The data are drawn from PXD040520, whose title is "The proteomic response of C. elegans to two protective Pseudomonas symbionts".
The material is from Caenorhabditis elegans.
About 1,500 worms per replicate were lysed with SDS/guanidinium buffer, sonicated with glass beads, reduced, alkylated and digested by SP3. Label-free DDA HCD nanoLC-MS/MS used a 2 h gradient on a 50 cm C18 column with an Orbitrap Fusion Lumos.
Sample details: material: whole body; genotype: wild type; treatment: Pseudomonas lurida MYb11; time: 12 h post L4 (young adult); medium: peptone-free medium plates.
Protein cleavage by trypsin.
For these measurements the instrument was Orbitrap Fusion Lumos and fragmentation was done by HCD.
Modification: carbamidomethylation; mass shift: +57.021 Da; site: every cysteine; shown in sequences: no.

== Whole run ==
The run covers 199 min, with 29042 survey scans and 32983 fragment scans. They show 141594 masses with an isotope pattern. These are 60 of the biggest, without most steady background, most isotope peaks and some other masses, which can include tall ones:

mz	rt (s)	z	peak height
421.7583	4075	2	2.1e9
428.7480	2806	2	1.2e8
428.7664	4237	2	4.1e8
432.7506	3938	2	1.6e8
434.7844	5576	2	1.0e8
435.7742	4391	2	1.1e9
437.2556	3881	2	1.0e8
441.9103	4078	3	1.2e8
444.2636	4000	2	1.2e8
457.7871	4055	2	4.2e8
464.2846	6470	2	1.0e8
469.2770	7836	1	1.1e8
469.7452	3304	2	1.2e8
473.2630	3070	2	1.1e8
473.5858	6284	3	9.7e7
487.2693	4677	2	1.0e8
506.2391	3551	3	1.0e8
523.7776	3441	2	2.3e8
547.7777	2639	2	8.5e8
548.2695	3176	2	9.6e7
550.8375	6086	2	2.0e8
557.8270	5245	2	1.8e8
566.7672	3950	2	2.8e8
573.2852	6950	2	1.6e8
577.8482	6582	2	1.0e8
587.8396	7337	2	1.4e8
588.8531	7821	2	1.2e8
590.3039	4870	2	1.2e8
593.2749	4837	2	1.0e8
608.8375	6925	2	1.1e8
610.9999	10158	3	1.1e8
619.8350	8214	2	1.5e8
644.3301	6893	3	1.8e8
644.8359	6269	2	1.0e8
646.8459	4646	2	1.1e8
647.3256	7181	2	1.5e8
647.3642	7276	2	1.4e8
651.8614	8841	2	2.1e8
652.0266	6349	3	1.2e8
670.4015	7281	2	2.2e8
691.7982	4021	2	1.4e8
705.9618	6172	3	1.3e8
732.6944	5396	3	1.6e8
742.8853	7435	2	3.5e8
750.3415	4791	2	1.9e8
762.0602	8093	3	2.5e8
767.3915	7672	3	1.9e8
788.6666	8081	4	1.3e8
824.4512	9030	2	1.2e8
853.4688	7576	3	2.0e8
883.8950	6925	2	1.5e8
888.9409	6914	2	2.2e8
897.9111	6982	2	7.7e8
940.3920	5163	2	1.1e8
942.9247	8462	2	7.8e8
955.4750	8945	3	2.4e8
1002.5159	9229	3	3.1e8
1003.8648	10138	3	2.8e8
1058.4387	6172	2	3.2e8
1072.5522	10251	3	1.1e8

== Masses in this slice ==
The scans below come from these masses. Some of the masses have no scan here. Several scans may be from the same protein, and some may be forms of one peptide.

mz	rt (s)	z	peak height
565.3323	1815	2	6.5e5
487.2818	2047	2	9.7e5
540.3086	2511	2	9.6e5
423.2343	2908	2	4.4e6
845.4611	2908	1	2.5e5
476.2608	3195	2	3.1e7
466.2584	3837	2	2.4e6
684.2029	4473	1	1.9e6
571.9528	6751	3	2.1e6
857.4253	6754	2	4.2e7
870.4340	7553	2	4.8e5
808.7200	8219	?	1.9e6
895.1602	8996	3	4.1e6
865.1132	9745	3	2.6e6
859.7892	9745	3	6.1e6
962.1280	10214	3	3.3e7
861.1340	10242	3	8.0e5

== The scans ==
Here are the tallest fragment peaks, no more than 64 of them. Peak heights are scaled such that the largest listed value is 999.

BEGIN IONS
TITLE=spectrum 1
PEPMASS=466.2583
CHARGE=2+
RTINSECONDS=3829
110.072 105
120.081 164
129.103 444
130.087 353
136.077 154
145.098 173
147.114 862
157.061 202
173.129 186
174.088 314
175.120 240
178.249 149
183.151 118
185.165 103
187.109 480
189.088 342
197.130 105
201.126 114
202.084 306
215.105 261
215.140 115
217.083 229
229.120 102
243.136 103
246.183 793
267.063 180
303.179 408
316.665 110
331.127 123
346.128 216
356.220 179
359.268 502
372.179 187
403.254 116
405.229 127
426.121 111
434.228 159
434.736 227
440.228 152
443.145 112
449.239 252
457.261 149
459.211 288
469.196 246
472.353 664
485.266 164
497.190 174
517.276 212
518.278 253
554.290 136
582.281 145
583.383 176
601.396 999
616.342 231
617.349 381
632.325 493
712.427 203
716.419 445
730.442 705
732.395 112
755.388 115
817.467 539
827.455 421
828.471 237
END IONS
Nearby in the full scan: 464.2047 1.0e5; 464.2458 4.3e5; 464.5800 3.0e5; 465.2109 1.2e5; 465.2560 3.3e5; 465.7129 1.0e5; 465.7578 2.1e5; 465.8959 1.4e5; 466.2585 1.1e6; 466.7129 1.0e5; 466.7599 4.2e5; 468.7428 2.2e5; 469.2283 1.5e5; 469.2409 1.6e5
Possible identities:
1. NSEELLVK, confident
From: Vitellogenin-3 (vit-3, Q9N4J2) (or a close relative)
Peak annotations:
y1-H2O	129.103
y1-NH3	130.087
y1	147.114
a2	174.088
b2	202.084
y2	246.183
b3	331.127
int SEE	346.128
int ELL	356.220
y3	359.268
int EEL	372.179
b4-NH3	443.145
p-H2O(2+)	457.261
int SEEL	459.211
y4	472.353
int EELL	485.266
y5-H2O	583.383
y5	601.396
y6-H2O	712.427
y6	730.442
y7	817.467

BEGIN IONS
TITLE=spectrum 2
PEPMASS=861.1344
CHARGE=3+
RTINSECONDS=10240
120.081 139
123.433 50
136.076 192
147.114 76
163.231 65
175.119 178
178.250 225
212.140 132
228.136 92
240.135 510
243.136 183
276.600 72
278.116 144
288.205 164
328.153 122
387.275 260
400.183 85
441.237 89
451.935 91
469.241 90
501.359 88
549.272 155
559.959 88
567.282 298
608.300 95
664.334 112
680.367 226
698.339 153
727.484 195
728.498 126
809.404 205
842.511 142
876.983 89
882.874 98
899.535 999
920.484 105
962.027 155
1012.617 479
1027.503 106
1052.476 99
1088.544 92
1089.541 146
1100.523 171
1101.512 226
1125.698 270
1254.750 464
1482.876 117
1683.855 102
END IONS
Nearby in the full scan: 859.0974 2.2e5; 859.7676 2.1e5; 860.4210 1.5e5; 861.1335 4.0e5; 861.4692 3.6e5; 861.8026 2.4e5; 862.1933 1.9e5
Possible identities:
1. [+26.0157]-VNPTELEQYNIEILGDNLIVIR, probable
From: Vitellogenin-3 (vit-3, Q9N4J2) (or a close relative)
Peak annotations:
imm. Y	136.076
y1	175.119
a2	212.140
int NI	228.136
b2	240.135
int EL	243.136
int YN	278.116
y2	288.205
int PTE	328.153
y3	387.275
int LGDN	400.183
int PTEL	441.237
b5-H2O	549.272
b5	567.282
b6	680.367
int PTELEQ	698.339
y6	727.484
b7	809.404
y7	842.511
y8	899.535
y9	1012.617
b9	1100.523
y10	1125.698
y11	1254.750

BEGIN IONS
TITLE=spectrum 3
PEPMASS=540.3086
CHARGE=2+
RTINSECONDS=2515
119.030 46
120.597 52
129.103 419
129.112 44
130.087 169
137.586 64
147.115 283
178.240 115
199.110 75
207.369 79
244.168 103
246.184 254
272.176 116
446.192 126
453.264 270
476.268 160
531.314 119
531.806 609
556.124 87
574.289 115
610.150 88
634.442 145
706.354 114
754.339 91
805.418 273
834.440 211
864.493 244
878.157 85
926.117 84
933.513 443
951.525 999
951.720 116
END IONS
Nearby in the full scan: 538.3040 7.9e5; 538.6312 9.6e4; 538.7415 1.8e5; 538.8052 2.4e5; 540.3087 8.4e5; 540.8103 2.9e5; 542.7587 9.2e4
Possible identities:
1. KSDDKFLVK, confident
From: Vitellogenin-3 (vit-3, Q9N4J2) (or a close relative)
Peak annotations:
y1-H2O	129.103
y1-NH3	130.087
y1	147.115
b2-NH3	199.110
y2	246.184
b4	446.192
y8(2+)	476.268
p-H2O(2+)	531.314
p-NH3(2+)	531.806
b5	574.289
y5	634.442
b7	834.440
y7	864.493
b8	933.513
y8	951.525

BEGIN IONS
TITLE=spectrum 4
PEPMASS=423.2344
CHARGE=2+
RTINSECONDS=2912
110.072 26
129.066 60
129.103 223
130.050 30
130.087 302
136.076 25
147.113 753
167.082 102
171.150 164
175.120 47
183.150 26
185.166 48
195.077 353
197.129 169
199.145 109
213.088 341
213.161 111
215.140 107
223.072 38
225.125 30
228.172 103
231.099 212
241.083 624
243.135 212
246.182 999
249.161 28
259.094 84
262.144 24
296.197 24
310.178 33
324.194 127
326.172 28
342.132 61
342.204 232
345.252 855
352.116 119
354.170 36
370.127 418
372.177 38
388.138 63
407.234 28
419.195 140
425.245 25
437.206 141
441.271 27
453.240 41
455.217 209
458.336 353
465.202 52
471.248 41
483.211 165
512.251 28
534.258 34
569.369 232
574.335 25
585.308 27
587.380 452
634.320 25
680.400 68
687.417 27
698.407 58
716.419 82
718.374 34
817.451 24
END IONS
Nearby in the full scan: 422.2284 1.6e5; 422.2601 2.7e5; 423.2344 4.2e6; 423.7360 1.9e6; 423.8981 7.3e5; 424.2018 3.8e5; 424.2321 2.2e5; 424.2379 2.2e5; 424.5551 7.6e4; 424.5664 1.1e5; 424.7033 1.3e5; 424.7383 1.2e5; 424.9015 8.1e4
Possible identities:
1. EEEIVVK, confident
From: Vitellogenin-3 (vit-3, Q9N4J2) (or a close relative)
Peak annotations:
y1-H2O	129.103
y1-NH3	130.087
y1	147.113
int VV-CO	171.150
int IV-CO	185.166
int VV	199.145
int IV	213.161
int EI-CO	215.140
int EI-H2O	225.125
y2-H2O	228.172
a2	231.099
b2-H2O	241.083
int EI	243.135
y2	246.182
b2	259.094
int EIV-H2O	324.194
int EIV	342.204
y3	345.252
int EEI-H2O	354.170
b3-H2O	370.127
int EEI	372.177
b3	388.138
int EIVV	441.271
y4	458.336
int EEIV	471.248
b4-H2O	483.211
y5-H2O	569.369
y5	587.380
y6-H2O	698.407
y6	716.419

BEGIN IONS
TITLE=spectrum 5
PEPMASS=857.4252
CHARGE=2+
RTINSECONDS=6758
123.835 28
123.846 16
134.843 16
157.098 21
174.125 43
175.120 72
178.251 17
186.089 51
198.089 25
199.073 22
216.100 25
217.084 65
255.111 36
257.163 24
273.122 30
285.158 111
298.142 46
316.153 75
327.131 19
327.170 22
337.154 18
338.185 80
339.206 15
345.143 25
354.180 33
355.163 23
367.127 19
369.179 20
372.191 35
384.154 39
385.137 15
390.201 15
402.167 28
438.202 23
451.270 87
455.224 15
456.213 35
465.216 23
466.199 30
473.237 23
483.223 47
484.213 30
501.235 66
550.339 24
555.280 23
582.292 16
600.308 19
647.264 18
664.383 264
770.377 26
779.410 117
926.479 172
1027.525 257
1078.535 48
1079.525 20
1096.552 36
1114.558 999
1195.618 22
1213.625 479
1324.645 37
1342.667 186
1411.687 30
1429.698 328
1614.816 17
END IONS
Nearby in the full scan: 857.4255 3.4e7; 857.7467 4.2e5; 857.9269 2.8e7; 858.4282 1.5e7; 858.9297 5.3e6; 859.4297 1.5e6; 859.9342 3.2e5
Possible identities:
1. VGQSEVSTFDNVIYR, confident
From: Vitellogenin-3 (vit-3, Q9N4J2)
Peak annotations:
b2	157.098
y1	175.120
int GQ	186.089
int QS-H2O	198.089
int SE-H2O	199.073
int QS	216.100
int SE	217.084
int GQS-H2O	255.111
a3	257.163
int GQS	273.122
b3	285.158
int SEV-H2O	298.142
int SEV	316.153
int QSE-H2O	327.131
y2	338.185
int QSE	345.143
b4-H2O	354.180
b4-NH3	355.163
b4	372.191
int GQSE	402.167
y3	451.270
a5	473.237
b5-H2O	483.223
b5	501.235
y4	550.339
b6-H2O	582.292
b6	600.308
y5	664.383
b8-H2O	770.377
y6	779.410
y7	926.479
y8	1027.525
y9-H2O	1096.552
y9	1114.558
y10-H2O	1195.618
y10	1213.625
y11	1342.667
y12-H2O	1411.687
y12	1429.698

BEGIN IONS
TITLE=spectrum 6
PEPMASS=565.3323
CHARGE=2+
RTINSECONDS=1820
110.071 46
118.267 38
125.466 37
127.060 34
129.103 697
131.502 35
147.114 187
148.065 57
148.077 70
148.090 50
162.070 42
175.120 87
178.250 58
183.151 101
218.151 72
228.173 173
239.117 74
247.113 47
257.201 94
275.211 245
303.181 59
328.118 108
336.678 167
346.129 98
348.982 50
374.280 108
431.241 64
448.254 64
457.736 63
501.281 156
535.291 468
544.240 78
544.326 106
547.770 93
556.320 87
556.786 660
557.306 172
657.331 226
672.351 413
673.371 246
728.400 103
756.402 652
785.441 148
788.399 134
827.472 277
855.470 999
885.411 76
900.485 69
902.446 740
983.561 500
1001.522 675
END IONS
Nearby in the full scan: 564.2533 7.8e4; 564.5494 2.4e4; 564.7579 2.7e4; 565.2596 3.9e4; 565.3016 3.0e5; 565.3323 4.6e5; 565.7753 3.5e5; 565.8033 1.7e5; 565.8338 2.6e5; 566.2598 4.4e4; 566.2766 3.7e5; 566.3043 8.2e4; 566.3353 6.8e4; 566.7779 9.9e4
Possible identities:
1. REEEIVVKK, confident
From: Vitellogenin-3 (vit-3, Q9N4J2) (or a close relative)
Peak annotations:
y1-H2O	129.103
y1	147.114
y2-H2O	257.201
y2	275.211
y3	374.280
b4	544.240
p-H2O(2+)	556.320
b5	657.331
a6	728.400
b6	756.402
a7	827.472
b7	855.470
b8	983.561
Probable co-eluting peptide: ESELHSVSSR (2+), giving y1 175.120, b3 346.129, y4 448.254, y5 535.291, y6 672.351

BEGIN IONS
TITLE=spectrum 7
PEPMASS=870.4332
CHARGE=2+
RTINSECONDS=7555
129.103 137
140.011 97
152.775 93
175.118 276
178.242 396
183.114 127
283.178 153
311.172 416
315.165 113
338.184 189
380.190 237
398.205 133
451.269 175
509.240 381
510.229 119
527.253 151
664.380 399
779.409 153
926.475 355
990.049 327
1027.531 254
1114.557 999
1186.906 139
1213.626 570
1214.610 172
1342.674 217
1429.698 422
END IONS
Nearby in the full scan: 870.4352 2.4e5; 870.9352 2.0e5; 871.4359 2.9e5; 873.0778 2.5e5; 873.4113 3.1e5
Against scan 5, this peptide measures about 26.02 Da heavier. The peaks in common include that scan's y5, y6, y7, y8, y9, y10, y11 and y12. Shifted by that mass: that scan's b2 to 183.114, b3 to 311.172, b4 to 398.205, b5 to 527.253.
Possible identities:
1. [+26.0157]-VGQSEVSTFDNVIYR, probable
From: Vitellogenin-3 (vit-3, Q9N4J2)
Peak annotations:
y1	175.118
b2	183.114
a3	283.178
b3	311.172
y2	338.184
b4-H2O	380.190
b4	398.205
y3	451.269
b5-H2O	509.240
b5-NH3	510.229
b5	527.253
y5	664.380
y6	779.409
y7	926.475
y8	1027.531
y9	1114.557
y10	1213.626
y11	1342.674
y12	1429.698

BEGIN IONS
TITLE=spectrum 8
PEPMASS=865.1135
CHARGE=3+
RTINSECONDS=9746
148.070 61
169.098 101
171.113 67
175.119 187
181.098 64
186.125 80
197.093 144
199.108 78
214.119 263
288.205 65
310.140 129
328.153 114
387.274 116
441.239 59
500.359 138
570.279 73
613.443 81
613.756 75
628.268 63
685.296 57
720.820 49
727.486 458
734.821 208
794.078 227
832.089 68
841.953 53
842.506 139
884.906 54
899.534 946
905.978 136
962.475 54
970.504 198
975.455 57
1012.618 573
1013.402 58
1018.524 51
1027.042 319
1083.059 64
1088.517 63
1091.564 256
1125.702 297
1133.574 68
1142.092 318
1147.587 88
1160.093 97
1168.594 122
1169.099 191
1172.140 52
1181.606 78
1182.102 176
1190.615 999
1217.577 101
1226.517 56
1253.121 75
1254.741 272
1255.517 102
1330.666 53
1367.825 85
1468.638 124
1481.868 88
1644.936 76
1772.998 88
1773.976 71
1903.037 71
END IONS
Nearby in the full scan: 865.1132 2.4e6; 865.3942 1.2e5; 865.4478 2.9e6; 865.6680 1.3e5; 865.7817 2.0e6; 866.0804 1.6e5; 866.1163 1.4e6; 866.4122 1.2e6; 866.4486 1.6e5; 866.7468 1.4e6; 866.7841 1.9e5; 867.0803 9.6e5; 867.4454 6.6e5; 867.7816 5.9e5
Against scan 2, this peptide measures about 11.94 Da heavier. Recurring here: scan 2's y2, y3, y6, y7, y8, y9, y10 and y11.
Possible identities:
1. VNPTELEQYNIEILGDNLIVIR with a potassium ion in place of a proton (+37.956 Da) (unlocalised), probable
From: Vitellogenin-3 (vit-3, Q9N4J2) (or a close relative)
Peak annotations:
int LG	171.113
y1	175.119
int PT-H2O	181.098
a2	186.125
b2-NH3	197.093
int PT	199.108
b2	214.119
y2	288.205
int PTE-H2O	310.140
int PTE	328.153
y3	387.274
int PTEL	441.239
y4	500.359
y5	613.443
y6	727.486
y20(3+)	794.078
y21(3+)	832.089
y7	842.506
y8	899.534
y16(2+)	970.504
y9	1012.618
y17-NH3(2+)	1018.524
y17(2+)	1027.042
y18-NH3(2+)	1083.059
y18(2+)	1091.564
y10	1125.702
y19-NH3(2+)	1133.574
y19(2+)	1142.092
y20-H2O(2+)	1181.606
y20-NH3(2+)	1182.102
y20(2+)	1190.615
b10	1226.517
y11	1254.741
y12	1367.825
b12	1468.638
y13	1481.868
y14	1644.936
y15	1772.998

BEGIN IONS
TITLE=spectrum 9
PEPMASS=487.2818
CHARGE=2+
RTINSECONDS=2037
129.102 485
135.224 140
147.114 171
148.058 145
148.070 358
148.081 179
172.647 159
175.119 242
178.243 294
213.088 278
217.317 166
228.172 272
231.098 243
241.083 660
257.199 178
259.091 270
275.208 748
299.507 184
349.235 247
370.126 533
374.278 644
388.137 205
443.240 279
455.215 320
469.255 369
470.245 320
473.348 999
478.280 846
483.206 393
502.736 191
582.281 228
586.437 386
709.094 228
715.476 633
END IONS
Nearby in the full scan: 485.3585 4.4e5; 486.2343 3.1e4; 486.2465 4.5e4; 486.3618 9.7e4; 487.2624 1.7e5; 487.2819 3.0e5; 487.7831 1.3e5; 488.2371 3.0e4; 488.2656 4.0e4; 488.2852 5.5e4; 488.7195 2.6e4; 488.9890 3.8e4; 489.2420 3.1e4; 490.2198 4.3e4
Compared with scan 4, the neutral mass is about 128.09 Da heavier. Shared peaks include scan 4's b2, b3 and y1. Shifted by that mass: scan 4's y2 to 374.278 (y3 here), y3 to 473.348 (y4 here), y4 to 586.437 (y5 here), y5 to 715.476 (y6 here).
Possible identities:
1. EEEIVVKK, confident
From: Vitellogenin-3 (vit-3, Q9N4J2) (or a close relative)
Peak annotations:
y1-H2O	129.102
y1	147.114
int VK	228.172
a2	231.098
b2-H2O	241.083
y2-H2O	257.199
b2	259.091
y2	275.208
y6-H2O(2+)	349.235
b3-H2O	370.126
y3	374.278
b3	388.137
y4	473.348
p-H2O(2+)	478.280
b5-H2O	582.281
y5	586.437
y6	715.476

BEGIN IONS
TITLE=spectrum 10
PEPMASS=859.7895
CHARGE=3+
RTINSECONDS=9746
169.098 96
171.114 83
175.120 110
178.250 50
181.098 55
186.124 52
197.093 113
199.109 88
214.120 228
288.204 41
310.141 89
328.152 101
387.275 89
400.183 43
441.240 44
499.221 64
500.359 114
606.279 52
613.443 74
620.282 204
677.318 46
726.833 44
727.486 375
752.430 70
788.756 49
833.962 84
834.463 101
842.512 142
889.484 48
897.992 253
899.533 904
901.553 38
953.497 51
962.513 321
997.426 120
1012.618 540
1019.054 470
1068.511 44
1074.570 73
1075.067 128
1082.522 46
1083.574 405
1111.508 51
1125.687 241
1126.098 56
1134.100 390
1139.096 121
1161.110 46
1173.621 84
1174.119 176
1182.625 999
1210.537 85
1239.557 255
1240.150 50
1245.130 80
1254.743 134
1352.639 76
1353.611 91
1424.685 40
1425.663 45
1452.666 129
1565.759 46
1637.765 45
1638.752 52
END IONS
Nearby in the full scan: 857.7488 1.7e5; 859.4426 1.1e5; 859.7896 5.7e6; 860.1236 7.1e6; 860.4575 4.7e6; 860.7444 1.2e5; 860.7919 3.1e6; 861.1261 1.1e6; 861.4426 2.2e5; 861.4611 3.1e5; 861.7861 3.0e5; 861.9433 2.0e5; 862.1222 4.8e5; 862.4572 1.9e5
Possible identities: unknown

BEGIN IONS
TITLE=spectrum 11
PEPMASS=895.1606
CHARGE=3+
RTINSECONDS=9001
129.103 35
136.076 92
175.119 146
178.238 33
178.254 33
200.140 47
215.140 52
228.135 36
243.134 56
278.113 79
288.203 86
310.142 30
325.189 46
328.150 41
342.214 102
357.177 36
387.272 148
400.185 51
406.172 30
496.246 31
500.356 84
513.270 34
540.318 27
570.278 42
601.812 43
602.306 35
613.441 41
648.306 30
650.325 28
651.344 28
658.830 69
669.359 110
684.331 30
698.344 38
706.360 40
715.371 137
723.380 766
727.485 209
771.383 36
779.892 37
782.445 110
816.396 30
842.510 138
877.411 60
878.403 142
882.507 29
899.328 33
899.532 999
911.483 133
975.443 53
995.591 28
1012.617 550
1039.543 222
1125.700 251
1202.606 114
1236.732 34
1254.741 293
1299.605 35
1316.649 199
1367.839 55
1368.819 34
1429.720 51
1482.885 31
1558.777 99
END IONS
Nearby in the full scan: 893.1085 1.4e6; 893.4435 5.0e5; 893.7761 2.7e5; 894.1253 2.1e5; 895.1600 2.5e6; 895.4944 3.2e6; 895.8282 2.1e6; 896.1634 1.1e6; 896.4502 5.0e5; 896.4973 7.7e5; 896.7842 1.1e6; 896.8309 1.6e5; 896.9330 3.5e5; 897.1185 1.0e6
Against scan 8, this peptide measures about 90.14 Da heavier. Recurring here: that scan's y5, y6, y7, y8, y9, y10, y11 and y12. Moved by the same mass: scan 8's b10 to 1316.649 (b11 here), b12 to 1558.777 (b13 here).
Possible identities:
1. KVNPTELEQYNIEILGDNLIVIR, confident
From: Vitellogenin-3 (vit-3, Q9N4J2) (or a close relative)
Peak annotations:
imm. Y	136.076
y1	175.119
int NI-CO	200.140
int EL-CO	215.140
int NI	228.135
int EL	243.134
int YN	278.113
y2	288.203
int PTE-H2O	310.142
b3-NH3	325.189
int PTE	328.150
b3	342.214
int NIE	357.177
y3	387.272
int LGDN	400.185
int QYN	406.172
y4	500.356
b5	540.318
int PTELE	570.278
b10(2+)	601.812
y5	613.441
b6-H2O	651.344
b11(2+)	658.830
b6	669.359
b12-H2O(2+)	706.360
b12(2+)	715.371
y6	727.485
b13-NH3(2+)	771.383
b13(2+)	779.892
b7	782.445
y7	842.510
y8-NH3	882.507
y8	899.532
b8	911.483
y9-NH3	995.591
y9	1012.617
b9	1039.543
y10	1125.700
b10	1202.606
y11-H2O	1236.732
y11	1254.741
b11	1316.649
y12	1367.839
b13	1558.777

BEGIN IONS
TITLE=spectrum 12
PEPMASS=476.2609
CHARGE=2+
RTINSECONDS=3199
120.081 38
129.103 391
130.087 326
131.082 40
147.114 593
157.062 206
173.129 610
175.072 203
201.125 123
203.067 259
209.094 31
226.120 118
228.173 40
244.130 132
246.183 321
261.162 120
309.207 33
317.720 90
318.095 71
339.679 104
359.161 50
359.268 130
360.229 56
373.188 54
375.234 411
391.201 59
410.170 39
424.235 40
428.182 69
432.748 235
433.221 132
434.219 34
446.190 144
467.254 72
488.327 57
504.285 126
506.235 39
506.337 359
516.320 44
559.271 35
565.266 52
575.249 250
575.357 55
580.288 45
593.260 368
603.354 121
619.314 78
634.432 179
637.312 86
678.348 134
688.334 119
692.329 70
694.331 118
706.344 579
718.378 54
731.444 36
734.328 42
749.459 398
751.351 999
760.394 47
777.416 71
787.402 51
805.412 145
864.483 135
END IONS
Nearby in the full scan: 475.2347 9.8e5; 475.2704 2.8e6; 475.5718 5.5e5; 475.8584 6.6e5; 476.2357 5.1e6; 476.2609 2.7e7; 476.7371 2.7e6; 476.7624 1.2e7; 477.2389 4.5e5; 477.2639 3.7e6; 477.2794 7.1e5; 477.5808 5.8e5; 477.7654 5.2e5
Relative to scan 3, this peptide measures about 128.10 Da lighter. The peaks in common include that scan's y1, y2, y5 and y7. Shifted by that mass: that scan's b4 to 318.095 (b3 here), b5 to 446.190 (b4 here), b7 to 706.344 (b6 here), b8 to 805.412 (b7 here).
Possible identities:
1. SDDKFLVK, confident
From: Vitellogenin-3 (vit-3, Q9N4J2) (or a close relative)
Peak annotations:
imm. F	120.081
y1-H2O	129.103
y1-NH3	130.087
y1	147.114
a2	175.072
b2	203.067
y2-H2O	228.173
int DK	244.130
y2	246.183
int FL	261.162
y5-NH3(2+)	309.207
y5(2+)	317.720
b3	318.095
y3	359.268
int FLV	360.229
y6(2+)	375.234
int DKF	391.201
y7-NH3(2+)	424.235
b4-H2O	428.182
y7(2+)	432.748
b4	446.190
p-H2O(2+)	467.254
y4-H2O	488.327
int DKFL	504.285
y4	506.337
a5	565.266
b5-H2O	575.249
b5	593.260
y5	634.432
a6	678.348
b6-H2O	688.334
b6	706.344
y6-H2O	731.444
y6	749.459
a7	777.416
b7-H2O	787.402
b7	805.412
y7	864.483

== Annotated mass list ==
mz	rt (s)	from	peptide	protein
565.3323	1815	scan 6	REEEIVVKK	vit-3 (or a close relative)
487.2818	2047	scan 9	EEEIVVKK	vit-3 (or a close relative)
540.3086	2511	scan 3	KSDDKFLVK	vit-3 (or a close relative)
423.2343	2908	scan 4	EEEIVVK	vit-3 (or a close relative)
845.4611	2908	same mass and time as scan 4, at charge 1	EEEIVVK	vit-3 (or a close relative)
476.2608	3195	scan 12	SDDKFLVK	vit-3 (or a close relative)
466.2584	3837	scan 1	NSEELLVK	vit-3 (or a close relative)
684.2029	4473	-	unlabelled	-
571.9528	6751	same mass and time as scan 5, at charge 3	VGQSEVSTFDNVIYR	vit-3
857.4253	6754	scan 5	VGQSEVSTFDNVIYR	vit-3
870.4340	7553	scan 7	[+26.0157]-VGQSEVSTFDNVIYR	vit-3
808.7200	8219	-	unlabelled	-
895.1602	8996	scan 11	KVNPTELEQYNIEILGDNLIVIR	vit-3 (or a close relative)
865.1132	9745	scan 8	VNPTELEQYNIEILGDNLIVIR and a potassium ion in place of a proton (+37.956 Da), position not fixed by the fragments	vit-3 (or a close relative)
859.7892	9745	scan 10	unlabelled	-
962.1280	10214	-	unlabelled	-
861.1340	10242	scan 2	[+26.0157]-VNPTELEQYNIEILGDNLIVIR	vit-3 (or a close relative)

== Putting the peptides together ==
- Scans 1, 2, 3, 4, 5, 6, 7, 8, 9, 11 and 12: 9 peptides of Vitellogenin-3 (vit-3, Q9N4J2). These scans cover residues 1310-1324, 1354-1361, 1365-1381 and 1386-1408 of its 1603 residues. 8 of the peptides could also come from a close relative.